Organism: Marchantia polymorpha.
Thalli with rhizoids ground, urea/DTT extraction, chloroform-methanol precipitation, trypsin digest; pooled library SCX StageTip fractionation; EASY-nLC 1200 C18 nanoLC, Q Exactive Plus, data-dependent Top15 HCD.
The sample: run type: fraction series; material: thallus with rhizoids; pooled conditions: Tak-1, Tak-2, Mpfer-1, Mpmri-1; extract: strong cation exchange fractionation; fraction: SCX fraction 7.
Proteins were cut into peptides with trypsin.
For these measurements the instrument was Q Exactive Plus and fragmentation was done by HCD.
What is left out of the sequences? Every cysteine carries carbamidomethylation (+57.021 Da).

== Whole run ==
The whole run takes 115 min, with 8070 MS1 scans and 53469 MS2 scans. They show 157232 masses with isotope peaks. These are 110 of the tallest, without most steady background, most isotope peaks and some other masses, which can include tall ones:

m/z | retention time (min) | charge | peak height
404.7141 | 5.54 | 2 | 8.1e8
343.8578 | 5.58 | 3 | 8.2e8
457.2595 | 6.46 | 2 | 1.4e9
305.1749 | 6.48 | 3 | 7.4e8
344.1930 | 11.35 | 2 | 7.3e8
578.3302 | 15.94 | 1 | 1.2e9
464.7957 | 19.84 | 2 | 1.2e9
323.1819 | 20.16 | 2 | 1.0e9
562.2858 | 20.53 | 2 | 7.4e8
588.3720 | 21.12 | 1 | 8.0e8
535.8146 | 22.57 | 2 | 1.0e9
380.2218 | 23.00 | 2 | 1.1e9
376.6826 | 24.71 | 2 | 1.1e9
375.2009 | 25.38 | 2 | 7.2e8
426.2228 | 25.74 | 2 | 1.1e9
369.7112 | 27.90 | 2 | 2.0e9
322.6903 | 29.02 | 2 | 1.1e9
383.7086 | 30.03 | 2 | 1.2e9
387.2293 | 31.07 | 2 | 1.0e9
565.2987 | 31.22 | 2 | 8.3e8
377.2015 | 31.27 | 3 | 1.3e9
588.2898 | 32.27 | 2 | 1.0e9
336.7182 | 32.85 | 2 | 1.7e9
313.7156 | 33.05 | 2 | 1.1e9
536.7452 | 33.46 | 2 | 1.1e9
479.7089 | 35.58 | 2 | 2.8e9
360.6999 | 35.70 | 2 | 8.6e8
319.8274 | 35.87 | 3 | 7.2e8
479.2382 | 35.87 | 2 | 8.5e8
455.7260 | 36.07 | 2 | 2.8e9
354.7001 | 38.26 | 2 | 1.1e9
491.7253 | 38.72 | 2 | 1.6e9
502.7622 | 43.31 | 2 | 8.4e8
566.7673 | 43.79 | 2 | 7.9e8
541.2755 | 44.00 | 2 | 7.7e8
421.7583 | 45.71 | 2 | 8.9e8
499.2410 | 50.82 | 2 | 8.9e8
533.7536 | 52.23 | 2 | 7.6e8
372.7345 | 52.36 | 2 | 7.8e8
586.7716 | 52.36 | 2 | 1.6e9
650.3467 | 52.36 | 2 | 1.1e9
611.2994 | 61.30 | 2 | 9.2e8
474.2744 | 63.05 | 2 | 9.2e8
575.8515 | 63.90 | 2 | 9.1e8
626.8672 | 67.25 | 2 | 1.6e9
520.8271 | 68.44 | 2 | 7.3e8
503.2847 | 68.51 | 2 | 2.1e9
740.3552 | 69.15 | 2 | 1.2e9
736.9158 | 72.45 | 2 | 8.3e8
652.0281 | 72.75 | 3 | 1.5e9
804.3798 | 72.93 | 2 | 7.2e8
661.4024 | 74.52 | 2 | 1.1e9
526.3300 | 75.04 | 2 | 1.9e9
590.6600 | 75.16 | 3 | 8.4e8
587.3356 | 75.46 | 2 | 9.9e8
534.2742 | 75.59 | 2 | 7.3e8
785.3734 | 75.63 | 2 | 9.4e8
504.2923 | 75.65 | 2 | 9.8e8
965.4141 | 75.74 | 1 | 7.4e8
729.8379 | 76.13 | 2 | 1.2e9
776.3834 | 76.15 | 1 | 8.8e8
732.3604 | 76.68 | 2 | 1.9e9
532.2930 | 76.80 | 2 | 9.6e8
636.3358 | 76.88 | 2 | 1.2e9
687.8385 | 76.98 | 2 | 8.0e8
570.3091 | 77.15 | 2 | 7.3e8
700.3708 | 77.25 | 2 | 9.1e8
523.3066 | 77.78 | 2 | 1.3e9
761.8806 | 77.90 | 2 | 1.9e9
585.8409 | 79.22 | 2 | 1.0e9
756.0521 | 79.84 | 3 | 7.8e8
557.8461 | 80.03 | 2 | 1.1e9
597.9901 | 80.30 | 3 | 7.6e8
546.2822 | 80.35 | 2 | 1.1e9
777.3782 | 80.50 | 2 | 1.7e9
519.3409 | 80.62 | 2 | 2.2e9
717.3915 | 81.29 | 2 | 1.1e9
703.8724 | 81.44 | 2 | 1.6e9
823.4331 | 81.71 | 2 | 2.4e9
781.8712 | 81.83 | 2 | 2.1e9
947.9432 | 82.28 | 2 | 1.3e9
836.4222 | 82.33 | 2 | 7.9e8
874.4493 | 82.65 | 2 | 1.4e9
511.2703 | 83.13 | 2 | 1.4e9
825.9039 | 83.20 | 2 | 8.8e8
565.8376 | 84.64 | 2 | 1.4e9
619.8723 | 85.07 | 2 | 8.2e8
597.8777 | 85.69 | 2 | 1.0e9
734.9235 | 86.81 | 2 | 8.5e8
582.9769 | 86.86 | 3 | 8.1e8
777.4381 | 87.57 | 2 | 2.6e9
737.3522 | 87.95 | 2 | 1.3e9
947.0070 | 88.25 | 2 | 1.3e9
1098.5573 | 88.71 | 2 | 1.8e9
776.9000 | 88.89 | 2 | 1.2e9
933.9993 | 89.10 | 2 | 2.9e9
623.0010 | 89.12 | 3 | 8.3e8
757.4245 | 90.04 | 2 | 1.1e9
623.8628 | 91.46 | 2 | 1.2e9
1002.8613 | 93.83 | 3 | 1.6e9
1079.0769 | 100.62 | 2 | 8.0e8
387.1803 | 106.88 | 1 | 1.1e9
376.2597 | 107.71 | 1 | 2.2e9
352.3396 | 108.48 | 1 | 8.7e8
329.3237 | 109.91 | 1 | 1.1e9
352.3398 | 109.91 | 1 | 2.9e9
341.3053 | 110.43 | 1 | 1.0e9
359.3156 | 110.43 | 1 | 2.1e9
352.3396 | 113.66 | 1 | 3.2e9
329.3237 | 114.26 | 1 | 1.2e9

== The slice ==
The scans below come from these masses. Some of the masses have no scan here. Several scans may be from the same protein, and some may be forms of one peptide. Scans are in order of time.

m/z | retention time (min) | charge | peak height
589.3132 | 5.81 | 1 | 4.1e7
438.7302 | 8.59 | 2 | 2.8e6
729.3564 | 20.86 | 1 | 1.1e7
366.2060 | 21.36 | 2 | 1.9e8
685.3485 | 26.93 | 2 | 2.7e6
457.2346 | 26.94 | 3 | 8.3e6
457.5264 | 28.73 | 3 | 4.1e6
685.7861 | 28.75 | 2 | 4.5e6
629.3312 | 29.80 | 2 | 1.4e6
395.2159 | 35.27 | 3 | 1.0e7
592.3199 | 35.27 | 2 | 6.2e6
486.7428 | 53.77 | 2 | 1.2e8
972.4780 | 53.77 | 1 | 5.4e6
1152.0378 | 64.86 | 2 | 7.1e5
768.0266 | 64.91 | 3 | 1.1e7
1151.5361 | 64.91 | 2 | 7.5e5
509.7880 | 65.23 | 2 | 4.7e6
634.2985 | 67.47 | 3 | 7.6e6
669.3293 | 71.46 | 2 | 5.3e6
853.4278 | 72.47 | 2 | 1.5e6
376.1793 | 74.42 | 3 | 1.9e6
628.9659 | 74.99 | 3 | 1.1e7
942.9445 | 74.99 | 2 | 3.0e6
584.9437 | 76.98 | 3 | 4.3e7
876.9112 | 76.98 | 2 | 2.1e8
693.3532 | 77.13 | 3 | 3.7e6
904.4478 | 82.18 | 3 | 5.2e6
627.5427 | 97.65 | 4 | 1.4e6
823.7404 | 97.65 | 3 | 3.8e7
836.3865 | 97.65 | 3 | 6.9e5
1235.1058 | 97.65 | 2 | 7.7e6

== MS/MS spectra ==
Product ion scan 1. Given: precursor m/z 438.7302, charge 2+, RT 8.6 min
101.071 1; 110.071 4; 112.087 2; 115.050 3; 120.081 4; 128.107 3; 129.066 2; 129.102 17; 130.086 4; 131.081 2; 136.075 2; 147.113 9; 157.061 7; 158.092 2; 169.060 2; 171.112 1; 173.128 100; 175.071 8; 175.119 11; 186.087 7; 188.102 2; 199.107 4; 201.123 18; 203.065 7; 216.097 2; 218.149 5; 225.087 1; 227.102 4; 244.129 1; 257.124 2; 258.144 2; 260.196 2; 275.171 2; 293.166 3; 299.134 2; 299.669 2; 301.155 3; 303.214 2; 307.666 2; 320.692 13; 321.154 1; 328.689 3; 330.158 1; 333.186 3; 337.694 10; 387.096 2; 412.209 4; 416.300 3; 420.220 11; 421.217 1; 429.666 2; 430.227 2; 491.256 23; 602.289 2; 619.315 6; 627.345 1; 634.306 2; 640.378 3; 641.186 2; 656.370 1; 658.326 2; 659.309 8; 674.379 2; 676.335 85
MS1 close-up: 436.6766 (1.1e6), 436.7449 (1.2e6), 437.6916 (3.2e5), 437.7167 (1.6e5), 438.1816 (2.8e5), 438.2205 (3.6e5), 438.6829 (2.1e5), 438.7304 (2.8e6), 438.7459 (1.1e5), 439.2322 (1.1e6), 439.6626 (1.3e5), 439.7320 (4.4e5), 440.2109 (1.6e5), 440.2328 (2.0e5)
Peptide call: SIGQASSAR
ID confidence: 99%
From: Exocyst complex component (Mp_1g07700, A0AAF6AMN4)
Interpreted peaks: 175.119 (y(1)) | 333.186 (y(3)) | 420.220 (y(4)) | 491.256 (y(5)) | 619.315 (y(6)) | 676.335 (y(7)) | 201.123 (b(2)) | 258.144 (b(3)) | 158.092 (y(1)-NH3) | 602.289 (y(6)-NH3) | 301.155 (y(6)-H2O^2) | 658.326 (y(7)-H2O) | 659.309 (y(7)-NH3) | 330.158 (y(7)-NH3^2) | 173.128 (a(2)) | 157.061 (internal-SS-H2O) | 171.112 (internal-IG) | 175.071 (internal-SS) | 186.087 (internal-GQ) | 257.124 (internal-GQA) | 101.071 (imm(Q)) | 112.087 (imm(R-NH3))

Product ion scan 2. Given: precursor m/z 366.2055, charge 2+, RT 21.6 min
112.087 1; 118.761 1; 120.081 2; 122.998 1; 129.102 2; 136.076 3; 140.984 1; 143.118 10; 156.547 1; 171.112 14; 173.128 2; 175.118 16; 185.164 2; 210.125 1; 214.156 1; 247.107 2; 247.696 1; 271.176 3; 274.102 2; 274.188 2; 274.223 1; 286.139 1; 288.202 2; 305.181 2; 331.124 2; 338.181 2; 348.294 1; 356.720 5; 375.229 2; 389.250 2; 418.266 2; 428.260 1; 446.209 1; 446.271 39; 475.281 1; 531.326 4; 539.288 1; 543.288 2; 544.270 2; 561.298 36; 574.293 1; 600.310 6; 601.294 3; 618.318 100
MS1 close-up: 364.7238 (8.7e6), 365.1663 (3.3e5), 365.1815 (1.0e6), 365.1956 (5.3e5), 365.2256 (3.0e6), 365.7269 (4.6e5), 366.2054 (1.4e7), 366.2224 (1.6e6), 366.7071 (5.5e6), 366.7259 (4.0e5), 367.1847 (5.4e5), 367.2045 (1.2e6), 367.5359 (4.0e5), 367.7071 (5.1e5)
Peptide call: LGDGTLR
ID confidence: 50%
Could also be: LGDGTIR - 50%
The sequence fits with Ile and with Leu.
From: Vacuolar proton pump subunit B (Mp_5g10970, A0AAF6BH44)
Interpreted peaks under the best match: 175.118 (y(1)) | 288.202 (y(2)) | 389.250 (y(3)) | 446.271 (y(4)) | 561.298 (y(5)) | 618.318 (y(6)) | 171.112 (b(2)) | 286.139 (b(3)) | 271.176 (y(2)-NH3) | 428.260 (y(4)-H2O) | 543.288 (y(5)-H2O) | 544.270 (y(5)-NH3) | 600.310 (y(6)-H2O) | 601.294 (y(6)-NH3) | 143.118 (a(2)) | 274.102 (internal-DGT) | 331.124 (internal-GDGT) | 112.087 (imm(R-NH3))

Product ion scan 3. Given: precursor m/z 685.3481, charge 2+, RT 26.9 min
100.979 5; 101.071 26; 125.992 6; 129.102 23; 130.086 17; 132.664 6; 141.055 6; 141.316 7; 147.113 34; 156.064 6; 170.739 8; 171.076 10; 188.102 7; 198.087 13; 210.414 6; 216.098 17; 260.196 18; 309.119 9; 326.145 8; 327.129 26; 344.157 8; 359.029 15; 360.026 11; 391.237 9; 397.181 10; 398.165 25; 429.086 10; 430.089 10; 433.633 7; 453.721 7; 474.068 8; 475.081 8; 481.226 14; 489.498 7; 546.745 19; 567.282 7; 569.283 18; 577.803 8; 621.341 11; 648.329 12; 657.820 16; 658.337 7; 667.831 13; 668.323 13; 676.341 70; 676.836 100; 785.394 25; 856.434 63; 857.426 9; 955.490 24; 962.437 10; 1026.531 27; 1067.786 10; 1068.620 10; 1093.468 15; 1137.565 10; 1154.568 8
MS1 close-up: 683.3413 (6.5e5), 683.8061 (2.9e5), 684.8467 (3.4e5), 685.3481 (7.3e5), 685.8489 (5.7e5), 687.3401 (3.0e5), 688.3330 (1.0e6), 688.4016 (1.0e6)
Peptide call: QSQAVAHEQMLK
ID confidence: 99%
From: Exocyst complex component (Mp_1g07700, A0AAF6AMN4)
Interpreted peaks: 147.113 (y(1)) | 260.196 (y(2)) | 391.237 (y(3)) | 648.329 (y(5)) | 785.394 (y(6)) | 856.434 (y(7)) | 955.490 (y(8)) | 1026.531 (y(9)) | 577.803 (y(10)^2) | 216.098 (b(2)) | 344.157 (b(3)) | 129.102 (y(1)-H2O) | 130.086 (y(1)-NH3) | 1137.565 (y(10)-NH3) | 569.283 (y(10)-NH3^2) | 198.087 (b(2)-H2O) | 326.145 (b(3)-H2O) | 327.129 (b(3)-NH3) | 397.181 (b(4)-H2O) | 398.165 (b(4)-NH3) | 567.282 (b(6)-H2O) | 962.437 (b(9)-NH3) | 481.226 (b(9)-H2O^2) | 1093.468 (b(10)-NH3) | 546.745 (b(10)-H2O^2) | 101.071 (a(1)) | 188.102 (a(2)) | 676.341 (p-H2O^2) | 676.836 (p-NH3^2)

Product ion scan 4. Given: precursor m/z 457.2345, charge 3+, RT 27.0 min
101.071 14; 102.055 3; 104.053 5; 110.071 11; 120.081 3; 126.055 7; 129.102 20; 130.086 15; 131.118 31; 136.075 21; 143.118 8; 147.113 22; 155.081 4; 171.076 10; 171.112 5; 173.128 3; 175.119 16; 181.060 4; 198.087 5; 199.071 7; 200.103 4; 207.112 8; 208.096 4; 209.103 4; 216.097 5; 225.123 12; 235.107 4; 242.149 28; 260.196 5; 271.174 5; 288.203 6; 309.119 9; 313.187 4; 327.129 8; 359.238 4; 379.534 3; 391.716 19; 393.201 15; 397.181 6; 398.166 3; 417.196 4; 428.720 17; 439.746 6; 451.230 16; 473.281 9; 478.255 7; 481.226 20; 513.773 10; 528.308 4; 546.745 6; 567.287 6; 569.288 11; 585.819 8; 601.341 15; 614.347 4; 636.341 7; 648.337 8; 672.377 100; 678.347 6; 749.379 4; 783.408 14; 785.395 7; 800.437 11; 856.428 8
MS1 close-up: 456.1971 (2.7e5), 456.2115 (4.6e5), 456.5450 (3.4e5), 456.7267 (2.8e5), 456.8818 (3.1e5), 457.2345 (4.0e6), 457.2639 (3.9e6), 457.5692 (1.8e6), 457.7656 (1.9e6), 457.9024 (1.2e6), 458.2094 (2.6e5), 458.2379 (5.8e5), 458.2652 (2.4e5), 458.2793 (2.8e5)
The same neutral mass as scan 3, in a different charge state and at about the same time. Shared peaks include scan 3's b(2), y(1), y(2), y(5), y(6) and y(7).
Peptide call: QSQAVAHEQMLK
ID confidence: 99%
From: Exocyst complex component (Mp_1g07700, A0AAF6AMN4)
Interpreted peaks: 147.113 (y(1)) | 260.196 (y(2)) | 648.337 (y(5)) | 785.395 (y(6)) | 393.201 (y(6)^2) | 856.428 (y(7)) | 428.720 (y(7)^2) | 478.255 (y(8)^2) | 513.773 (y(9)^2) | 216.097 (b(2)) | 129.102 (y(1)-H2O) | 130.086 (y(1)-NH3) | 569.288 (y(10)-NH3^2) | 198.087 (b(2)-H2O) | 199.071 (b(2)-NH3) | 327.129 (b(3)-NH3) | 397.181 (b(4)-H2O) | 398.166 (b(4)-NH3) | 567.287 (b(6)-H2O) | 417.196 (b(8)-H2O^2) | 481.226 (b(9)-H2O^2) | 546.745 (b(10)-H2O^2) | 101.071 (a(1)) | 451.230 (p-H2O^3) | 242.149 (internal-AVA) | 102.055 (imm(E)) | 104.053 (imm(M)) | 110.071 (imm(H))

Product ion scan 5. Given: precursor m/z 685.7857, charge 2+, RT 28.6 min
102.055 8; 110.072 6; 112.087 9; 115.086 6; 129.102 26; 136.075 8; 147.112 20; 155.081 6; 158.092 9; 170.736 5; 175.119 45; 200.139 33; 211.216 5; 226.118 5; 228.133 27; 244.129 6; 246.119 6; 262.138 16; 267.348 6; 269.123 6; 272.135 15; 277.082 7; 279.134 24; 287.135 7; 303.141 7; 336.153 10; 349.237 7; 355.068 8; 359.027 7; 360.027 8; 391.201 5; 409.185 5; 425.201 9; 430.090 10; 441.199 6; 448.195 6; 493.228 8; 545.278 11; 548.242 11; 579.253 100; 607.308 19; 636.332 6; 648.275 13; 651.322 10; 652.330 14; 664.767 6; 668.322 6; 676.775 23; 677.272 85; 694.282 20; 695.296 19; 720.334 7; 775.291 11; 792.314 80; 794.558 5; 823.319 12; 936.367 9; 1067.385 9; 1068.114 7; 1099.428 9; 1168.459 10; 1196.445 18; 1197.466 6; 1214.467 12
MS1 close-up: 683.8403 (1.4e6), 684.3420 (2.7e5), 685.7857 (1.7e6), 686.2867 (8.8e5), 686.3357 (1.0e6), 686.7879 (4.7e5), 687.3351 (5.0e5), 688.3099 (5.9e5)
Peptide call: RDFEEN(deam)GSMER
ID confidence: 99%
From: Vacuolar proton pump subunit B (Mp_5g10970, A0AAF6BH44)
Interpreted peaks: 175.119 (y(1)) | 579.253 (y(5)) | 694.282 (y(6)) | 823.319 (y(7)) | 1099.428 (y(9)) | 1214.467 (y(10)) | 272.135 (b(2)) | 548.242 (b(4)) | 792.314 (b(6)) | 936.367 (b(8)) | 1196.445 (b(10)) | 158.092 (y(1)-NH3) | 287.135 (y(2)-NH3) | 775.291 (b(6)-NH3) | 1168.459 (a(10)) | 676.775 (p-H2O^2) | 677.272 (p-NH3^2) | 102.055 (imm(E)) | 112.087 (imm(R-NH3))

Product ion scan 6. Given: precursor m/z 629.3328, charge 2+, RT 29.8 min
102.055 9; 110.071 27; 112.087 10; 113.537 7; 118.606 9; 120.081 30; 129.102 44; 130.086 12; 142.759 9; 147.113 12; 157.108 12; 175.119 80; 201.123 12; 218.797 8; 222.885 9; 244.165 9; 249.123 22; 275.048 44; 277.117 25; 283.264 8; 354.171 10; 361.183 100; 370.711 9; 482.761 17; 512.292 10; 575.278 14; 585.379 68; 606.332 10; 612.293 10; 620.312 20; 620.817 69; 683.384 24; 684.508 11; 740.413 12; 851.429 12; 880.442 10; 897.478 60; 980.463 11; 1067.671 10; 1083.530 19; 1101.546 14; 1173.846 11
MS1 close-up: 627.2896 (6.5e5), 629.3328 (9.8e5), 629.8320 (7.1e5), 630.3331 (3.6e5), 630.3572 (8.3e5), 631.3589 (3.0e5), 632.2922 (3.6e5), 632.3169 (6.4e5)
Peptide call: RGQVLEVDGER
ID confidence: 90%
From: Vacuolar proton pump subunit B (Mp_5g10970, A0AAF6BH44)
Interpreted peaks: 175.119 (y(1)) | 361.183 (y(3)) | 575.278 (y(5)) | 1101.546 (y(10)) | 683.384 (b(6)) | 897.478 (b(8)) | 157.108 (y(1)-H2O) | 620.817 (p-NH3^2) | 102.055 (imm(E)) | 112.087 (imm(R-NH3))

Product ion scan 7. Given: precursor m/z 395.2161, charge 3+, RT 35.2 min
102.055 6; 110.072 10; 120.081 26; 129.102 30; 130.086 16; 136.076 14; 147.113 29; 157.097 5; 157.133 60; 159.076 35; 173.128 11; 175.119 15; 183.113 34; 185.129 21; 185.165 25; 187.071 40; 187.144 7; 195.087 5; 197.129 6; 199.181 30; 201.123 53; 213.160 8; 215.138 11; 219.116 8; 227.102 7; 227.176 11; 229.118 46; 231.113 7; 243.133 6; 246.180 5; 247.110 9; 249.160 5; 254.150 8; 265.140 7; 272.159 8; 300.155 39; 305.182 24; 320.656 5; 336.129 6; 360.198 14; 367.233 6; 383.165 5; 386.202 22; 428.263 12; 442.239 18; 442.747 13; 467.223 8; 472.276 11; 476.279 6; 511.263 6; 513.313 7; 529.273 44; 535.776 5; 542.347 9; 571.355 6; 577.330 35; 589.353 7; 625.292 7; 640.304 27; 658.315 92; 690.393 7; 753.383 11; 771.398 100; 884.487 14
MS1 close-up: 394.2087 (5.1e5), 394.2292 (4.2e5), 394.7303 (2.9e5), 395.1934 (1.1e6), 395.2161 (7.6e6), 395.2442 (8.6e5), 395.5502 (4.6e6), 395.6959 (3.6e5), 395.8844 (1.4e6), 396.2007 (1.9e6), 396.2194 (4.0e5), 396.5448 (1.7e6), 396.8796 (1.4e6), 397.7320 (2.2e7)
Peptide call: LDALIESHGTK
ID confidence: 99%
From: Exocyst complex component (Mp_1g07700, A0AAF6AMN4)
Interpreted peaks: 147.113 (y(1)) | 305.182 (y(3)) | 442.239 (y(4)) | 529.273 (y(5)) | 265.140 (y(5)^2) | 658.315 (y(6)) | 771.398 (y(7)) | 386.202 (y(7)^2) | 884.487 (y(8)) | 442.747 (y(8)^2) | 535.776 (y(10)^2) | 229.118 (b(2)) | 300.155 (b(3)) | 129.102 (y(1)-H2O) | 130.086 (y(1)-NH3) | 511.263 (y(5)-H2O) | 640.304 (y(6)-H2O) | 320.656 (y(6)-H2O^2) | 753.383 (y(7)-H2O) | 201.123 (a(2)) | 272.159 (a(3)) | 157.133 (internal-AL-CO) | 159.076 (internal-GT) | 185.129 (internal-AL) | 187.071 (internal-DA) | 195.087 (internal-HG) | 199.181 (internal-LI-CO) | 215.138 (internal-IE-CO) | 227.176 (internal-LI) | 243.133 (internal-IE) | 383.165 (internal-SHGT) | 467.223 (internal-IESH) | 102.055 (imm(E)) | 110.072 (imm(H))

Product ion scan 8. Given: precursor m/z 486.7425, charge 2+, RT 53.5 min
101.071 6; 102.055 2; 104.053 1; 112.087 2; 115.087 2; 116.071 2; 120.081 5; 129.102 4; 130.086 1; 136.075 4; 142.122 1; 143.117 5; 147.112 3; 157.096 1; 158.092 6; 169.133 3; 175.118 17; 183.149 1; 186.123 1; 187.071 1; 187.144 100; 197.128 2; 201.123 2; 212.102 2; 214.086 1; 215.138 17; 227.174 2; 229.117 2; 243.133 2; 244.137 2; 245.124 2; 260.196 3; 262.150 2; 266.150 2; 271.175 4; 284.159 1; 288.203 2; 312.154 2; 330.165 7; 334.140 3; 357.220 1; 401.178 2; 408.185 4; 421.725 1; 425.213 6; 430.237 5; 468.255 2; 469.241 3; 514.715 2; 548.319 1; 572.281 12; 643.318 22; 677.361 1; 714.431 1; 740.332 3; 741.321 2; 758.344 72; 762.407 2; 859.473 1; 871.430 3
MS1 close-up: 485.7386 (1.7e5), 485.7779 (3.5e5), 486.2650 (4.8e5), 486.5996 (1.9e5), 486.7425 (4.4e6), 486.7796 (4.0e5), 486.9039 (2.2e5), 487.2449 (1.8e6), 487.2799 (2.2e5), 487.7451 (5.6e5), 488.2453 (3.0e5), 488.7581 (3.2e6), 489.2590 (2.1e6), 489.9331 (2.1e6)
Peptide call: TLDAFYSR
ID confidence: 99%
From: Vacuolar proton pump subunit B (Mp_5g10970, A0AAF6BH44)
Interpreted peaks: 175.118 (y(1)) | 262.150 (y(2)) | 425.213 (y(3)) | 572.281 (y(4)) | 643.318 (y(5)) | 758.344 (y(6)) | 871.430 (y(7)) | 215.138 (b(2)) | 330.165 (b(3)) | 158.092 (y(1)-NH3) | 244.137 (y(2)-H2O) | 245.124 (y(2)-NH3) | 408.185 (y(3)-NH3) | 740.332 (y(6)-H2O) | 741.321 (y(6)-NH3) | 197.128 (b(2)-H2O) | 312.154 (b(3)-H2O) | 187.144 (a(2)) | 187.071 (internal-DA) | 201.123 (internal-LD-CO) | 229.117 (internal-LD) | 334.140 (internal-DAF) | 112.087 (imm(R-NH3)) | 120.081 (imm(F)) | 136.075 (imm(Y))

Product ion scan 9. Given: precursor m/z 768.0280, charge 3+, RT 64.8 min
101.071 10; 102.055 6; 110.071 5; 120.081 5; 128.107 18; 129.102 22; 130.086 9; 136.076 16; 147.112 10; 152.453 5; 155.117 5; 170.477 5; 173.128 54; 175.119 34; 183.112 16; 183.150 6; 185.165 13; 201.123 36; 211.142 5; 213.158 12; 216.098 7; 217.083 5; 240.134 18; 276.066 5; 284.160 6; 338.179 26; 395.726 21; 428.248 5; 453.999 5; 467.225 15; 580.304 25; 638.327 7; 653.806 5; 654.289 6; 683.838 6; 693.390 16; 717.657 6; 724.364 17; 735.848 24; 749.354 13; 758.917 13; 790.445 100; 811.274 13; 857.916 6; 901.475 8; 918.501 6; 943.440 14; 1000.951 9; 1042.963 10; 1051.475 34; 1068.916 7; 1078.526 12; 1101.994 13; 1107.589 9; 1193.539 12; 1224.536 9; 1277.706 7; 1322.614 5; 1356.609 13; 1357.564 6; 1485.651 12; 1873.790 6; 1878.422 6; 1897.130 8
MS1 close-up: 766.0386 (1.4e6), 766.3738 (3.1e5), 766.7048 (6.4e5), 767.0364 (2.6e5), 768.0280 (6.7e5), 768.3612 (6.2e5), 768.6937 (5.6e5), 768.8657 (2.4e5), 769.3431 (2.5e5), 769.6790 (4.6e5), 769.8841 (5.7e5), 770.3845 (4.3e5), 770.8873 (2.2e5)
Peptide call: VTTDGNTKEYDCQPLLEYR
ID confidence: 99%
From: Vacuolar proton pump subunit B (Mp_5g10970, A0AAF6BH44)
Interpreted peaks: 175.119 (y(1)) | 338.179 (y(2)) | 467.225 (y(3)) | 580.304 (y(4)) | 693.390 (y(5)) | 790.445 (y(6)) | 395.726 (y(6)^2) | 918.501 (y(7)) | 1078.526 (y(8)) | 1193.539 (y(9)) | 1356.609 (y(10)) | 1485.651 (y(11)) | 857.916 (y(13)^2) | 943.440 (y(15)^2) | 1000.951 (y(16)^2) | 1051.475 (y(17)^2) | 1101.994 (y(18)^2) | 201.123 (b(2)) | 1224.536 (b(11)) | 901.475 (y(7)-NH3) | 1042.963 (y(17)-NH3^2) | 183.112 (b(2)-H2O) | 284.160 (b(3)-H2O) | 173.128 (a(2)) | 183.150 (internal-PL-CO) | 211.142 (internal-PL) | 216.098 (internal-NT) | 217.083 (internal-TD) | 276.066 (internal-DC) | 101.071 (imm(Q)) | 102.055 (imm(E)) | 136.076 (imm(Y))

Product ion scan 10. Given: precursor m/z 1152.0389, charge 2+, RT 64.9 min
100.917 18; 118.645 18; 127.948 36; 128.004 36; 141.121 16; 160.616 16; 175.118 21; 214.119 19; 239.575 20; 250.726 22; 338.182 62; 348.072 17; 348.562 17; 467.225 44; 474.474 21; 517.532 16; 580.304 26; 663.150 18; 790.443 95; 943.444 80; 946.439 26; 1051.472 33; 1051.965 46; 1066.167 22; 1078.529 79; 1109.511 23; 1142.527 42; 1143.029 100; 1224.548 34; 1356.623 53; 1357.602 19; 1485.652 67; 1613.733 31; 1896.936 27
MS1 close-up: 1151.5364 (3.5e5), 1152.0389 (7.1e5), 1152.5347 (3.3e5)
Peptide call: VTTDGNTKEYDCQPLLEYR with an M+1 precursor
ID confidence: 99%
From: Vacuolar proton pump subunit B (Mp_5g10970, A0AAF6BH44)
Interpreted peaks: 175.118 (y(1)) | 338.182 (y(2)) | 467.225 (y(3)) | 580.304 (y(4)) | 790.443 (y(6)) | 1078.529 (y(8)) | 1356.623 (y(10)) | 1485.652 (y(11)) | 1613.733 (y(12)) | 943.444 (y(15)^2) | 1051.472 (y(17)^2) | 946.439 (b(9)) | 1109.511 (b(10)) | 1224.548 (b(11)) | 1142.527 (p-H2O^2) | 1143.029 (p-NH3^2) | 1051.965 (y(17)^2 isotope)

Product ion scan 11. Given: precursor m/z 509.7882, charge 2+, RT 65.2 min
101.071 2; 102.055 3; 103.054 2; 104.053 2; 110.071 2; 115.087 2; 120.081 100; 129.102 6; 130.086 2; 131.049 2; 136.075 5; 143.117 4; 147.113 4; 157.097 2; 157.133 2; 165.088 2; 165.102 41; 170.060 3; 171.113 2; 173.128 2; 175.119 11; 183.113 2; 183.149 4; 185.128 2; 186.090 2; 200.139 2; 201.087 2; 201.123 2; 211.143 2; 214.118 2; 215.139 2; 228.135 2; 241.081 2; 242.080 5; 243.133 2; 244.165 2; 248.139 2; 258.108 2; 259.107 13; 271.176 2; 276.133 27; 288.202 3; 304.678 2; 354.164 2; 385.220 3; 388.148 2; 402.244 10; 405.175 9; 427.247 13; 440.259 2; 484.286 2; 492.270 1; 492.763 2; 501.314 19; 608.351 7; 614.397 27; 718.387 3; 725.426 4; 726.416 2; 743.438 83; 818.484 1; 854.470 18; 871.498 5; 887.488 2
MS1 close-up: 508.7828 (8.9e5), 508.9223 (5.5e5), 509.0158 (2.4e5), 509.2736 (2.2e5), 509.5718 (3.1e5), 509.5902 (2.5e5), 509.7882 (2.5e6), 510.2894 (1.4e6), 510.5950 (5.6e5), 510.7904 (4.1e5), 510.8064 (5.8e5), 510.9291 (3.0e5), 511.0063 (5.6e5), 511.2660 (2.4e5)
Peptide call: FQEIVNLR
ID confidence: 99%
From: a variant or close relative of Vacuolar proton pump subunit B (Mp_5g10970, A0AAF6BH44)
Interpreted peaks: 175.119 (y(1)) | 288.202 (y(2)) | 402.244 (y(3)) | 501.314 (y(4)) | 614.397 (y(5)) | 743.438 (y(6)) | 871.498 (y(7)) | 276.133 (b(2)) | 405.175 (b(3)) | 271.176 (y(2)-NH3) | 385.220 (y(3)-NH3) | 484.286 (y(4)-NH3) | 725.426 (y(6)-H2O) | 726.416 (y(6)-NH3) | 854.470 (y(7)-NH3) | 427.247 (y(7)-H2O^2) | 259.107 (b(2)-NH3) | 388.148 (b(3)-NH3) | 248.139 (a(2)) | 200.139 (internal-NL-CO) | 214.118 (internal-VN) | 215.139 (internal-EI-CO) | 228.135 (internal-NL) | 243.133 (internal-EI) | 258.108 (internal-QE) | 101.071 (imm(Q)) | 102.055 (imm(E)) | 120.081 (imm(F))

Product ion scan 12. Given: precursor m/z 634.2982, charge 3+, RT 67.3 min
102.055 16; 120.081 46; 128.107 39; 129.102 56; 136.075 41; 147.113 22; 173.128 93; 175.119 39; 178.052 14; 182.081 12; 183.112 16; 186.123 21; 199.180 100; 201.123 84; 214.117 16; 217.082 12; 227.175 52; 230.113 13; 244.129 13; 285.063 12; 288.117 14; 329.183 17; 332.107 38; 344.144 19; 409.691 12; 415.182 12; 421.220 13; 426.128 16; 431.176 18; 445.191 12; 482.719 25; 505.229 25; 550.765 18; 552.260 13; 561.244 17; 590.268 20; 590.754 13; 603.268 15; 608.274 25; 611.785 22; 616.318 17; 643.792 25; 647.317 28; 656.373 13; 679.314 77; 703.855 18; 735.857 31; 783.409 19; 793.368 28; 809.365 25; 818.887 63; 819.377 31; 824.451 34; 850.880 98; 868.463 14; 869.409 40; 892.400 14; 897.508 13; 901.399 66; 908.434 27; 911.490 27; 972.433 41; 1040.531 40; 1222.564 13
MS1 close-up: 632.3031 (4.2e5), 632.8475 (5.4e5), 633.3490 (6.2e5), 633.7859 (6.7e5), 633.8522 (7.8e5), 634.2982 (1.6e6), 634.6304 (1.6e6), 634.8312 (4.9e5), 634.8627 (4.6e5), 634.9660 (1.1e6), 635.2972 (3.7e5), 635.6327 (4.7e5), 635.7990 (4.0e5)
Peptide call: VTDDLAADKYEQMVM(ox)R
ID confidence: 80%
Could also be: VTDDLAADKYEQM(ox)VMR - 20%
These differ only in where the modification sits.
From: Exocyst complex component (Mp_1g07700, A0AAF6AMN4)
Interpreted peaks under the best match: 175.119 (y(1)) | 421.220 (y(3)) | 552.260 (y(4)) | 809.365 (y(6)) | 972.433 (y(7)) | 550.765 (y(8)^2) | 608.274 (y(9)^2) | 643.792 (y(10)^2) | 679.314 (y(11)^2) | 735.857 (y(12)^2) | 793.368 (y(13)^2) | 850.880 (y(14)^2) | 901.399 (y(15)^2) | 201.123 (b(2)) | 431.176 (b(4)) | 616.318 (y(5)-CH4SO) | 647.317 (y(11)-CH4SO^2) | 703.855 (y(12)-CH4SO^2) | 818.887 (y(14)-CH4SO^2) | 869.409 (y(15)-CH4SO^2) | 892.400 (y(15)-H2O^2) | 183.112 (b(2)-H2O) | 173.128 (a(2)) | 217.082 (internal-TD) | 244.129 (internal-DK) | 332.107 (internal-TDD) | 344.144 (internal-DDL) | 415.182 (internal-DDLA) | 445.191 (internal-TDDL) | 102.055 (imm(E)) | 136.075 (imm(Y))

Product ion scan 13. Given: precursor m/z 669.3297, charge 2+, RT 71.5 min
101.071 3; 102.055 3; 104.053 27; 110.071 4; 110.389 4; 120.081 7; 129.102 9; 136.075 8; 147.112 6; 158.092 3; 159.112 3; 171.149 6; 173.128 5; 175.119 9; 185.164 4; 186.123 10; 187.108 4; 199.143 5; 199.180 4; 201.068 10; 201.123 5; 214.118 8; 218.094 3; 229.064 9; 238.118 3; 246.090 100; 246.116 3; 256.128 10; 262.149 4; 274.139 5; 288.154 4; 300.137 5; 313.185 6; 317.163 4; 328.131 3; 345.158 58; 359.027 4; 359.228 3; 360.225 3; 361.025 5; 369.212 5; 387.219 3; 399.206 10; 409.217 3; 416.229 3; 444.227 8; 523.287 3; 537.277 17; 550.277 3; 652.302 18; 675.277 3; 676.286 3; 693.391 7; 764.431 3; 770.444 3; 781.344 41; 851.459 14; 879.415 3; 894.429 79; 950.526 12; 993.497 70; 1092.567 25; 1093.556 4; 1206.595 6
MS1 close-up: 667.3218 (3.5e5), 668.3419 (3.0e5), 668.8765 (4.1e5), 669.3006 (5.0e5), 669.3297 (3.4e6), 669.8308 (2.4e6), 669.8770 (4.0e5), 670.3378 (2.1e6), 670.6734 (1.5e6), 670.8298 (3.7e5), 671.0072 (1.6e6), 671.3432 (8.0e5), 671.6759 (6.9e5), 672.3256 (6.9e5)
Peptide call: MNVVIEDQFSR
ID confidence: 99%
From: Exocyst complex component (Mp_1g07700, A0AAF6AMN4)
Interpreted peaks: 175.119 (y(1)) | 262.149 (y(2)) | 409.217 (y(3)) | 537.277 (y(4)) | 652.302 (y(5)) | 781.344 (y(6)) | 894.429 (y(7)) | 993.497 (y(8)) | 1092.567 (y(9)) | 246.090 (b(2)) | 345.158 (b(3)) | 444.227 (b(4)) | 158.092 (y(1)-NH3) | 229.064 (b(2)-NH3) | 328.131 (b(3)-NH3) | 218.094 (a(2)) | 317.163 (a(3)) | 416.229 (a(4)) | 171.149 (internal-VV-CO) | 186.123 (internal-NV-CO) | 199.143 (internal-VV) | 214.118 (internal-NV) | 313.185 (internal-NVV) | 101.071 (imm(Q)) | 102.055 (imm(E)) | 104.053 (imm(M)) | 120.081 (imm(F))

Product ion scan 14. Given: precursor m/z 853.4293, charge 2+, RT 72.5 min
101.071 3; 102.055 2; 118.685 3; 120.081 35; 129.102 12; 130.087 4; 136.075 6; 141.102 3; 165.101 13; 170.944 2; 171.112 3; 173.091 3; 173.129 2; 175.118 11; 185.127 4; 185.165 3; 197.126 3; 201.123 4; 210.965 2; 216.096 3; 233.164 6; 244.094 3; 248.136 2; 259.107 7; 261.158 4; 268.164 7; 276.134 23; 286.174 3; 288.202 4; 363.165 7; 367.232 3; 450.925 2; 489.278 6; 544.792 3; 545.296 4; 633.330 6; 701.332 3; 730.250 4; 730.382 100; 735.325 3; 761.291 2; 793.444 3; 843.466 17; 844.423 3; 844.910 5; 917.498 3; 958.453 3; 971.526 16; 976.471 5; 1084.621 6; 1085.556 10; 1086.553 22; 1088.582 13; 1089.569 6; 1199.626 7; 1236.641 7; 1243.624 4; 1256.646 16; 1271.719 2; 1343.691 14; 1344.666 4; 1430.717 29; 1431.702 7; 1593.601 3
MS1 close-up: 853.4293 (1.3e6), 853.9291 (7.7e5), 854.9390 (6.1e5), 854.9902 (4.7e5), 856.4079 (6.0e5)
Peptide call: FQSSGLDQLPGSSNLR
ID confidence: 99%
From: Exocyst complex component (Mp_1g07700, A0AAF6AMN4)
Interpreted peaks: 175.118 (y(1)) | 288.202 (y(2)) | 489.278 (y(4)) | 633.330 (y(6)) | 730.382 (y(7)) | 843.466 (y(8)) | 971.526 (y(9)) | 1086.553 (y(10)) | 1199.626 (y(11)) | 1256.646 (y(12)) | 1343.691 (y(13)) | 1430.717 (y(14)) | 276.134 (b(2)) | 363.165 (b(3)) | 735.325 (b(7)) | 976.471 (b(9)) | 259.107 (b(2)-NH3) | 958.453 (b(9)-H2O) | 248.136 (a(2)) | 844.423 (p-H2O^2) | 844.910 (p-NH3^2) | 171.112 (internal-GL) | 216.096 (internal-QS) | 244.094 (internal-DQ) | 268.164 (internal-LPG) | 101.071 (imm(Q)) | 120.081 (imm(F))

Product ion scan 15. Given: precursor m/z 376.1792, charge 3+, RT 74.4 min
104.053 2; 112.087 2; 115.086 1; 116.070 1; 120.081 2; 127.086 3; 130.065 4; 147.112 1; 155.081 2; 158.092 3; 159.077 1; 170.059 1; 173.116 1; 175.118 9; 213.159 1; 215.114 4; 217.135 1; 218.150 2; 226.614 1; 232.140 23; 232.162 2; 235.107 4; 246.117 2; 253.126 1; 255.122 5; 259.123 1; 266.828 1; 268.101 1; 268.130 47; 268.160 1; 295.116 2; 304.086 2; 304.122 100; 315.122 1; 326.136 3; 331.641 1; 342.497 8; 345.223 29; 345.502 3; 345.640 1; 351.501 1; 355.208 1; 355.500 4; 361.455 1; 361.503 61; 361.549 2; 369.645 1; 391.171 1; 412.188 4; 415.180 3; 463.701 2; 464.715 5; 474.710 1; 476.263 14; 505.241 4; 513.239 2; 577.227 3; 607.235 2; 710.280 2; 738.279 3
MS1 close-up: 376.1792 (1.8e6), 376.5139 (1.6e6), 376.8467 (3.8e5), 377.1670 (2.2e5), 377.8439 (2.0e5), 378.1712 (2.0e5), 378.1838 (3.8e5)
Peptide call: TPVSLDMLGR + a calcium ion in place of two protons (+37.947 Da) (site open)
ID confidence: 90%
From: Vacuolar proton pump subunit B (Mp_5g10970, A0AAF6BH44)
Interpreted peaks: 175.118 (y(1)) | 232.140 (y(2)) | 345.223 (y(3)) | 173.116 (y(3)^2) | 476.263 (y(4)) | 315.122 (y(5)^2) | 415.180 (y(7)^2) | 464.715 (y(8)^2) | 513.239 (y(9)^2) | 342.497 (y(9)^3) | 158.092 (y(1)-NH3) | 215.114 (y(2)-NH3) | 104.053 (imm(M)) | 112.087 (imm(R-NH3))

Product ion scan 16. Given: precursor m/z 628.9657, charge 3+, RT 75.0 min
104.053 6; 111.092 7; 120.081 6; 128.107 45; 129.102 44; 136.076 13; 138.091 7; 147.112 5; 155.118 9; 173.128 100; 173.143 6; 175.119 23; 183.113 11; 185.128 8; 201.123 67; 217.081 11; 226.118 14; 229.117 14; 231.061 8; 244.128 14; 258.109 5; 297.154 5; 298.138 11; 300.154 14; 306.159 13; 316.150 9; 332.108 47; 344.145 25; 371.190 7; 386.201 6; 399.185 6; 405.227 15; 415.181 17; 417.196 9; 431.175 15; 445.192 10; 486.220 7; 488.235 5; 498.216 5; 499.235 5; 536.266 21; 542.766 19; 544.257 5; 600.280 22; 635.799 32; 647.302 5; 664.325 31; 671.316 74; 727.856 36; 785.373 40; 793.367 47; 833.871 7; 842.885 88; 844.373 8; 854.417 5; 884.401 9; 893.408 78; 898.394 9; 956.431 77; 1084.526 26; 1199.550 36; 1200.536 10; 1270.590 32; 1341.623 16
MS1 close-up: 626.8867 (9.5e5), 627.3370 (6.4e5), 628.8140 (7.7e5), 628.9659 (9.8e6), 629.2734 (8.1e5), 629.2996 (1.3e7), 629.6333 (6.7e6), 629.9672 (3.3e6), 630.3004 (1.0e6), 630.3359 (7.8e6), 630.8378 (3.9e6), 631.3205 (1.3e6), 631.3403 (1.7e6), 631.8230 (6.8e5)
Peptide call: VTDDLAADKYEQMVMR
ID confidence: 99%
From: Exocyst complex component (Mp_1g07700, A0AAF6AMN4)
Interpreted peaks: 175.119 (y(1)) | 306.159 (y(2)) | 405.227 (y(3)) | 536.266 (y(4)) | 664.325 (y(5)) | 793.367 (y(6)) | 956.431 (y(7)) | 1084.526 (y(8)) | 542.766 (y(8)^2) | 1199.550 (y(9)) | 600.280 (y(9)^2) | 1270.590 (y(10)) | 635.799 (y(10)^2) | 1341.623 (y(11)) | 671.316 (y(11)^2) | 727.856 (y(12)^2) | 785.373 (y(13)^2) | 842.885 (y(14)^2) | 893.408 (y(15)^2) | 201.123 (b(2)) | 316.150 (b(3)) | 431.175 (b(4)) | 544.257 (b(5)) | 647.302 (y(5)-NH3) | 884.401 (y(15)-H2O^2) | 183.113 (b(2)-H2O) | 298.138 (b(3)-H2O) | 173.128 (a(2)) | 185.128 (internal-LA) | 217.081 (internal-TD) | 229.117 (internal-DL) | 231.061 (internal-DD) | 244.128 (internal-DK) | 258.109 (internal-EQ) | 300.154 (internal-DLA) | 332.108 (internal-TDD) | 344.145 (internal-DDL) | 371.190 (internal-DLAA) | 386.201 (internal-AADK) | 415.181 (internal-DDLA) | 445.192 (internal-TDDL) | 104.053 (imm(M)) | 136.076 (imm(Y))

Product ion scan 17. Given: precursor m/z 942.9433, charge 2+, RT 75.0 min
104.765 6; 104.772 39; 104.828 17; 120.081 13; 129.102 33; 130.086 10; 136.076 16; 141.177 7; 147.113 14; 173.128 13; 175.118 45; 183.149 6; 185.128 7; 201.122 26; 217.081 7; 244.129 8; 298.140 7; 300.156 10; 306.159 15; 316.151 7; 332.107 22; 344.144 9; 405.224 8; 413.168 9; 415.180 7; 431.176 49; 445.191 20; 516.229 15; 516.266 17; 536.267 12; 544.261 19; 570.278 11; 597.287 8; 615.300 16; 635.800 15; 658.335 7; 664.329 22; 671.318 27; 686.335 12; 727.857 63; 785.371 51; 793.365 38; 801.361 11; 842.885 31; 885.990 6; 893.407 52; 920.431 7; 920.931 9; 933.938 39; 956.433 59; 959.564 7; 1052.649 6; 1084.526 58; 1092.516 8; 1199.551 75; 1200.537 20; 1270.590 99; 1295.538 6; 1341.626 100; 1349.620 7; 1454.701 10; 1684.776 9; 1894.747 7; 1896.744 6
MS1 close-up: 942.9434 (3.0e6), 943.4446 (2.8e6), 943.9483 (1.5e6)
The same neutral mass as scan 16, in a different charge state and at about the same time. Recurring here: scan 16's y(10), y(10)^2, y(11), y(11)^2, y(12)^2, y(13)^2, y(14)^2 and y(15)^2.
Peptide call: VTDDLAADKYEQMVMR
ID confidence: 99%
From: Exocyst complex component (Mp_1g07700, A0AAF6AMN4)
Interpreted peaks: 175.118 (y(1)) | 306.159 (y(2)) | 405.224 (y(3)) | 536.267 (y(4)) | 664.329 (y(5)) | 793.365 (y(6)) | 956.433 (y(7)) | 1084.526 (y(8)) | 1199.551 (y(9)) | 1270.590 (y(10)) | 635.800 (y(10)^2) | 1341.626 (y(11)) | 671.318 (y(11)^2) | 1454.701 (y(12)) | 727.857 (y(12)^2) | 785.371 (y(13)^2) | 1684.776 (y(14)) | 842.885 (y(14)^2) | 893.407 (y(15)^2) | 201.122 (b(2)) | 316.151 (b(3)) | 431.176 (b(4)) | 544.261 (b(5)) | 615.300 (b(6)) | 686.335 (b(7)) | 801.361 (b(8)) | 1092.516 (b(10)) | 1349.620 (b(12)) | 298.140 (b(3)-H2O) | 413.168 (b(4)-H2O) | 597.287 (b(6)-H2O) | 173.128 (a(2)) | 516.266 (a(5)) | 658.335 (a(7)) | 933.938 (p-H2O^2) | 185.128 (internal-LA) | 217.081 (internal-TD) | 244.129 (internal-DK) | 300.156 (internal-DLA) | 332.107 (internal-TDD) | 344.144 (internal-DDL) | 415.180 (internal-DDLA) | 445.191 (internal-TDDL) | 136.076 (imm(Y))

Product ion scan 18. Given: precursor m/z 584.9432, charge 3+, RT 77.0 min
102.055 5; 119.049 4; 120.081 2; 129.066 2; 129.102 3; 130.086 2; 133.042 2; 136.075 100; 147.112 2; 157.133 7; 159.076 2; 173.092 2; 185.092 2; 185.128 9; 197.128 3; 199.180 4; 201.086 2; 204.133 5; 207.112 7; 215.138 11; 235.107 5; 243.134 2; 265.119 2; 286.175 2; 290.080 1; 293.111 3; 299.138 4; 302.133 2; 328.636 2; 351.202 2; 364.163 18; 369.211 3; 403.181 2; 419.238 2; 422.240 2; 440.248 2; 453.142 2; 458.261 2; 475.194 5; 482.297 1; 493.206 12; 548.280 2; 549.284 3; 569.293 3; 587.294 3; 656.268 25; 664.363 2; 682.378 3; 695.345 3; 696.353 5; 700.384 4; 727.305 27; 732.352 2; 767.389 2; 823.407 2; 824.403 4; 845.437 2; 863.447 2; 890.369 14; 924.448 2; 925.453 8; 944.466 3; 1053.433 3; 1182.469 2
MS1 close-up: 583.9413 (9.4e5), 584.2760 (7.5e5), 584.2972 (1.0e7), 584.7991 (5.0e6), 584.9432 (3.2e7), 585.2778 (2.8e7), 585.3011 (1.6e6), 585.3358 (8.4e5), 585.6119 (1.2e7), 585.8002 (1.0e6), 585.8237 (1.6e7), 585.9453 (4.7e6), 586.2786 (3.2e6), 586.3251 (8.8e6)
Peptide call: IALTTAEYYAYECGK
ID confidence: 99%
From: Vacuolar proton pump subunit B (Mp_5g10970, A0AAF6BH44)
Interpreted peaks: 147.112 (y(1)) | 204.133 (y(2)) | 364.163 (y(3)) | 493.206 (y(4)) | 656.268 (y(5)) | 328.636 (y(5)^2) | 727.305 (y(6)) | 890.369 (y(7)) | 1053.433 (y(8)) | 1182.469 (y(9)) | 185.128 (b(2)) | 700.384 (b(7)) | 863.447 (b(8)) | 129.102 (y(1)-H2O) | 130.086 (y(1)-NH3) | 475.194 (y(4)-H2O) | 482.297 (b(5)-H2O) | 682.378 (b(7)-H2O) | 845.437 (b(8)-H2O) | 157.133 (a(2)) | 173.092 (internal-TA) | 197.128 (internal-LT-H2O) | 201.086 (internal-AE) | 207.112 (internal-YA-CO) | 215.138 (internal-LT) | 235.107 (internal-YA) | 265.119 (internal-EY-CO) | 286.175 (internal-ALT) | 290.080 (internal-EC) | 293.111 (internal-EY) | 302.133 (internal-TAE) | 403.181 (internal-TTAE) | 453.142 (internal-YEC) | 102.055 (imm(E)) | 133.042 (imm(C(cam))) | 136.075 (imm(Y))

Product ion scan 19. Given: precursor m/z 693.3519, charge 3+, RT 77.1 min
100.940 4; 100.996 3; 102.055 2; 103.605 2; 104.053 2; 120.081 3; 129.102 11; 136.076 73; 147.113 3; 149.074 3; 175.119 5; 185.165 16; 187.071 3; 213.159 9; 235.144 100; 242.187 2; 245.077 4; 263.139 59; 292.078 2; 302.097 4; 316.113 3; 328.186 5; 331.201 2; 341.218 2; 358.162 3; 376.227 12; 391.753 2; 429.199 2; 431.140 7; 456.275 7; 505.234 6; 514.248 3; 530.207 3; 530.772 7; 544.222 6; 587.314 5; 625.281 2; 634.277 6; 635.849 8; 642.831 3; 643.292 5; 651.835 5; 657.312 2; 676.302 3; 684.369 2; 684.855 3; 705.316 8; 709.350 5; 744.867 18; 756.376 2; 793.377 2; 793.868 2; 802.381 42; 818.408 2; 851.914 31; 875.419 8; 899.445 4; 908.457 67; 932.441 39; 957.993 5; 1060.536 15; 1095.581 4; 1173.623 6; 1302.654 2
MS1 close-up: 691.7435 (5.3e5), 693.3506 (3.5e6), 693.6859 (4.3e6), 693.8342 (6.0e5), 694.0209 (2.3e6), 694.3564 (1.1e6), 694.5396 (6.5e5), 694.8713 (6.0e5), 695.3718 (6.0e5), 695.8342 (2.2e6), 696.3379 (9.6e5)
Peptide call: YVLVDADELKGGLAEENSR
ID confidence: 99%
From: Exocyst complex component (Mp_1g07700, A0AAF6AMN4)
Interpreted peaks: 175.119 (y(1)) | 505.234 (y(4)) | 634.277 (y(5)) | 705.316 (y(6)) | 875.419 (y(8)) | 932.441 (y(9)) | 1060.536 (y(10)) | 530.772 (y(10)^2) | 1173.623 (y(11)) | 587.314 (y(11)^2) | 1302.654 (y(12)) | 651.835 (y(12)^2) | 709.350 (y(13)^2) | 744.867 (y(14)^2) | 802.381 (y(15)^2) | 908.457 (y(17)^2) | 957.993 (y(18)^2) | 263.139 (b(2)) | 376.227 (b(3)) | 642.831 (y(12)-H2O^2) | 793.377 (y(15)-H2O^2) | 793.868 (y(15)-NH3^2) | 899.445 (y(17)-H2O^2) | 235.144 (a(2)) | 185.165 (internal-VL-CO) | 187.071 (internal-DA) | 213.159 (internal-VL) | 242.187 (internal-LK) | 245.077 (internal-DE) | 302.097 (internal-DAD) | 316.113 (internal-ADE) | 328.186 (internal-LVD) | 358.162 (internal-DEL) | 429.199 (internal-ADEL) | 431.140 (internal-DADE) | 102.055 (imm(E)) | 136.076 (imm(Y))

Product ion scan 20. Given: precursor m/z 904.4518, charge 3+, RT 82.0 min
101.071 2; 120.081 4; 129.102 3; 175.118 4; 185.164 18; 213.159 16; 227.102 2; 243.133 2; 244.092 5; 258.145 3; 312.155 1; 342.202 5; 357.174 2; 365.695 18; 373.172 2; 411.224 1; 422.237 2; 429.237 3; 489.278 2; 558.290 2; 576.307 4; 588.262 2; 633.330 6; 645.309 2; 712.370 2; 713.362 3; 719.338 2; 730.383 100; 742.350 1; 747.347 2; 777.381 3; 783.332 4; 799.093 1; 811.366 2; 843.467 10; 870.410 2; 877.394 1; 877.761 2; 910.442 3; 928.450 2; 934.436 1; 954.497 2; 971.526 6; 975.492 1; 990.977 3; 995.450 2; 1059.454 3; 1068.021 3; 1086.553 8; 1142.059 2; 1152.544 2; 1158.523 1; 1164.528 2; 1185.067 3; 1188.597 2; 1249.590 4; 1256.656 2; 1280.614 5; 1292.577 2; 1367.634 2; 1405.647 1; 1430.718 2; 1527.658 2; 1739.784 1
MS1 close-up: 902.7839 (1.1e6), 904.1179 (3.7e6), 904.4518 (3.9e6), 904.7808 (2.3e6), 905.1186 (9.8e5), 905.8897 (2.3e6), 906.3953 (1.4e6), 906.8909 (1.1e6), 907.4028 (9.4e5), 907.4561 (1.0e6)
Peptide call: VLESFADDKFQSSGLDQLPGSSNLR with an M+1 precursor
ID confidence: 99%
From: Exocyst complex component (Mp_1g07700, A0AAF6AMN4)
Interpreted peaks: 175.118 (y(1)) | 489.278 (y(4)) | 633.330 (y(6)) | 730.383 (y(7)) | 365.695 (y(7)^2) | 843.467 (y(8)) | 422.237 (y(8)^2) | 971.526 (y(9)) | 1086.553 (y(10)) | 1256.656 (y(12)) | 1430.718 (y(14)) | 1185.067 (y(22)^2) | 1249.590 (y(23)^2) | 213.159 (b(2)) | 342.202 (b(3)) | 429.237 (b(4)) | 576.307 (b(5)) | 877.394 (b(8)) | 1152.544 (b(10)) | 1280.614 (b(11)) | 1367.634 (b(12)) | 870.410 (b(16)^2) | 934.436 (b(17)^2) | 990.977 (b(18)^2) | 1068.021 (b(20)^2) | 712.370 (y(7)-H2O) | 713.362 (y(7)-NH3) | 954.497 (y(9)-NH3) | 411.224 (b(4)-H2O) | 558.290 (b(5)-H2O) | 747.347 (b(14)-H2O^2) | 185.164 (a(2)) | 243.133 (internal-LE) | 244.092 (internal-DQ) | 258.145 (internal-SGL) | 357.174 (internal-LDQ) | 373.172 (internal-SGLD) | 101.071 (imm(Q)) | 120.081 (imm(F))

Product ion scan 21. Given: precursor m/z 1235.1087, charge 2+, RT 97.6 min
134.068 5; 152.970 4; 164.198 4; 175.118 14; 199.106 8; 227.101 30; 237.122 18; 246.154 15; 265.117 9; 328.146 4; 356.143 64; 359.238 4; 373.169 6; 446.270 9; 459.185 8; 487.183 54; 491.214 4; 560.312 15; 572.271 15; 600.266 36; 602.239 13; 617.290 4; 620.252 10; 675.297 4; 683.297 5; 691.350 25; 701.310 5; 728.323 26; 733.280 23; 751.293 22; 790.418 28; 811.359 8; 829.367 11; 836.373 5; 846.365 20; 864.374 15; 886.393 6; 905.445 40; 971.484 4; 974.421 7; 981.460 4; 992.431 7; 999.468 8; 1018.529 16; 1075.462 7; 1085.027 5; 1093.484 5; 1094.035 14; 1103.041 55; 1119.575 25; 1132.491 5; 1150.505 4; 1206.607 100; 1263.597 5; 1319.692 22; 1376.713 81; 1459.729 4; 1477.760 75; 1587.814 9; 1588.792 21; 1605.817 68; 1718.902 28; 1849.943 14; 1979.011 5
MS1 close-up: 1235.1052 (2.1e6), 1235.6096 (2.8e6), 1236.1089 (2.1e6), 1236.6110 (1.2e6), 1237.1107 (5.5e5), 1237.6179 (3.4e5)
Peptide call: TYPEEMIQTGISTIDVMNSIAR
ID confidence: 99%
From: Vacuolar proton pump subunit B (Mp_5g10970, A0AAF6BH44)
Interpreted peaks: 175.118 (y(1)) | 246.154 (y(2)) | 359.238 (y(3)) | 446.270 (y(4)) | 560.312 (y(5)) | 691.350 (y(6)) | 790.418 (y(7)) | 905.445 (y(8)) | 1018.529 (y(9)) | 1119.575 (y(10)) | 1206.607 (y(11)) | 1319.692 (y(12)) | 1376.713 (y(13)) | 1477.760 (y(14)) | 1605.817 (y(15)) | 1718.902 (y(16)) | 1849.943 (y(17)) | 1103.041 (y(20)^2) | 265.117 (b(2)) | 491.214 (b(4)) | 620.252 (b(5)) | 751.293 (b(6)) | 864.374 (b(7)) | 992.431 (b(8)) | 1093.484 (b(9)) | 1150.505 (b(10)) | 1587.814 (y(15)-H2O) | 1588.792 (y(15)-NH3) | 1094.035 (y(20)-H2O^2) | 602.239 (b(5)-H2O) | 733.280 (b(6)-H2O) | 846.365 (b(7)-H2O) | 974.421 (b(8)-H2O) | 1075.462 (b(9)-H2O) | 1132.491 (b(10)-H2O) | 237.122 (a(2)) | 199.106 (internal-PE-CO) | 227.101 (internal-PE) | 356.143 (internal-PEE) | 487.183 (internal-PEEM) | 600.266 (internal-PEEMI) | 728.323 (internal-PEEMIQ)

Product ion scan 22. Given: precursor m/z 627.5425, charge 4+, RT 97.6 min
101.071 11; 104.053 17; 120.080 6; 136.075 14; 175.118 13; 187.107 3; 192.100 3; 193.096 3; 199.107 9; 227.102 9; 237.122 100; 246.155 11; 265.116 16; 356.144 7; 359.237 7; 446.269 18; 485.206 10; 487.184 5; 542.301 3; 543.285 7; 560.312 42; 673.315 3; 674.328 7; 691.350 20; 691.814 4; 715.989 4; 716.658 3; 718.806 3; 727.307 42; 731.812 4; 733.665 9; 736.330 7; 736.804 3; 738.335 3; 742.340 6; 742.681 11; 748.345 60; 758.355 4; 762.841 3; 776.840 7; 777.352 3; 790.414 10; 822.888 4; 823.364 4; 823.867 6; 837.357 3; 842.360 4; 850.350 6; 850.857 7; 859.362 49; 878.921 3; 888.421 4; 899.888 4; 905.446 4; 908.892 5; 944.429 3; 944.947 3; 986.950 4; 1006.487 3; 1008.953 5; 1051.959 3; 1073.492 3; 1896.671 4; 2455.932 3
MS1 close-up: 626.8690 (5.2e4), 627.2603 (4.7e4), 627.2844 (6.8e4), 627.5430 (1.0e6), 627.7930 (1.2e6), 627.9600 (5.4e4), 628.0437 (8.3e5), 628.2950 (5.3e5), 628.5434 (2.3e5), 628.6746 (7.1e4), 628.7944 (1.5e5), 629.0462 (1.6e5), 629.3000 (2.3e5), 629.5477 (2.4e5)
Relative to scan 21, the neutral mass is about 37.94 Da heavier. The peaks in common include scan 21's b(2), y(1), y(2), y(3), y(4), y(5), y(6) and y(7).
Peptide call: TYPEEMIQTGISTIDVMNSIAR + a calcium ion in place of two protons (+37.947 Da) (site open)
ID confidence: 90%
From: Vacuolar proton pump subunit B (Mp_5g10970, A0AAF6BH44)
Interpreted peaks: 175.118 (y(1)) | 246.155 (y(2)) | 359.237 (y(3)) | 446.269 (y(4)) | 560.312 (y(5)) | 691.350 (y(6)) | 790.414 (y(7)) | 758.355 (y(14)^2) | 878.921 (y(16)^2) | 1073.492 (y(19)^2) | 265.116 (b(2)) | 542.301 (y(5)-H2O) | 543.285 (y(5)-NH3) | 674.328 (y(6)-NH3) | 237.122 (a(2)) | 199.107 (internal-PE-CO) | 227.102 (internal-PE) | 356.144 (internal-PEE) | 487.184 (internal-PEEM) | 101.071 (imm(Q)) | 104.053 (imm(M)) | 136.075 (imm(Y))

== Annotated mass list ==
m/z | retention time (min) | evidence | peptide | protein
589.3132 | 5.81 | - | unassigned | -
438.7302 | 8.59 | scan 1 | SIGQASSAR | Exocyst complex component (A0AAF6AMN4)
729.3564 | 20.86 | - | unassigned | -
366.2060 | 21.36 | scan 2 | LGDGTLR (I or L uncertain) | Vacuolar proton pump subunit B (A0AAF6BH44)
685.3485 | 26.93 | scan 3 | QSQAVAHEQMLK | Exocyst complex component (A0AAF6AMN4)
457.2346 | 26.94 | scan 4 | QSQAVAHEQMLK | Exocyst complex component (A0AAF6AMN4)
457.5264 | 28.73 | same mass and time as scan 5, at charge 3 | RDFEEN(deam)GSMER | Vacuolar proton pump subunit B (A0AAF6BH44)
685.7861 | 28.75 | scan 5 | RDFEEN(deam)GSMER | Vacuolar proton pump subunit B (A0AAF6BH44)
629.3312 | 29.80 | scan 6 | RGQVLEVDGER | Vacuolar proton pump subunit B (A0AAF6BH44)
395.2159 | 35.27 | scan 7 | LDALIESHGTK | Exocyst complex component (A0AAF6AMN4)
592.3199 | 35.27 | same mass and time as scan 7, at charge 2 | LDALIESHGTK | Exocyst complex component (A0AAF6AMN4)
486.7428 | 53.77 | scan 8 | TLDAFYSR | Vacuolar proton pump subunit B (A0AAF6BH44)
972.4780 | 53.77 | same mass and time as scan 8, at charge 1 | TLDAFYSR | Vacuolar proton pump subunit B (A0AAF6BH44)
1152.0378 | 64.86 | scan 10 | VTTDGNTKEYDCQPLLEYR with an M+1 precursor | Vacuolar proton pump subunit B (A0AAF6BH44)
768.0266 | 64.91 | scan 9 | VTTDGNTKEYDCQPLLEYR | Vacuolar proton pump subunit B (A0AAF6BH44)
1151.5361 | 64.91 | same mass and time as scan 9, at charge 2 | VTTDGNTKEYDCQPLLEYR | Vacuolar proton pump subunit B (A0AAF6BH44)
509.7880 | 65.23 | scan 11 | FQEIVNLR | a variant or close relative of Vacuolar proton pump subunit B (A0AAF6BH44)
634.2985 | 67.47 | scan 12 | VTDDLAADKYEQMVM(ox)R (site uncertain) | Exocyst complex component (A0AAF6AMN4)
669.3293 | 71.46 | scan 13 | MNVVIEDQFSR | Exocyst complex component (A0AAF6AMN4)
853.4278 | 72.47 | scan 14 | FQSSGLDQLPGSSNLR | Exocyst complex component (A0AAF6AMN4)
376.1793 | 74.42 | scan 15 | TPVSLDMLGR, carrying a calcium ion in place of two protons (+37.947 Da) at an undetermined site | Vacuolar proton pump subunit B (A0AAF6BH44)
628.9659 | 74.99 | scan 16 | VTDDLAADKYEQMVMR | Exocyst complex component (A0AAF6AMN4)
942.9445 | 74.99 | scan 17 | VTDDLAADKYEQMVMR | Exocyst complex component (A0AAF6AMN4)
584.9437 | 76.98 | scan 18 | IALTTAEYYAYECGK | Vacuolar proton pump subunit B (A0AAF6BH44)
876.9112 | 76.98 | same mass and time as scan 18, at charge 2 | IALTTAEYYAYECGK | Vacuolar proton pump subunit B (A0AAF6BH44)
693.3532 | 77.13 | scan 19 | YVLVDADELKGGLAEENSR | Exocyst complex component (A0AAF6AMN4)
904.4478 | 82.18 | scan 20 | VLESFADDKFQSSGLDQLPGSSNLR with an M+1 precursor | Exocyst complex component (A0AAF6AMN4)
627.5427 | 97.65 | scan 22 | TYPEEMIQTGISTIDVMNSIAR + a calcium ion in place of two protons (+37.947 Da) (site open) | Vacuolar proton pump subunit B (A0AAF6BH44)
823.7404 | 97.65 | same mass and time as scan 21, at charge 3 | TYPEEMIQTGISTIDVMNSIAR | Vacuolar proton pump subunit B (A0AAF6BH44)
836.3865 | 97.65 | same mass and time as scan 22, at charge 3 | TYPEEMIQTGISTIDVMNSIAR plus a calcium ion in place of two protons (+37.947 Da), site not determined | Vacuolar proton pump subunit B (A0AAF6BH44)
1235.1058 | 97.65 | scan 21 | TYPEEMIQTGISTIDVMNSIAR | Vacuolar proton pump subunit B (A0AAF6BH44)

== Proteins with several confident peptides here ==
- Scans 1, 3, 4, 7, 12, 13, 14, 16, 17, 19 and 20: 8 peptides of Exocyst complex component (Mp_1g07700, A0AAF6AMN4). These scans cover residues 92-110, 122-132, 228-236, 368-378, 432-447, 587-598 and 693-717 of its 795 residues.
- Scans 2, 5, 6, 8, 9, 10, 11, 15, 18, 21 and 22: 9 peptides of Vacuolar proton pump subunit B (Mp_5g10970, A0AAF6BH44) or of its close relatives.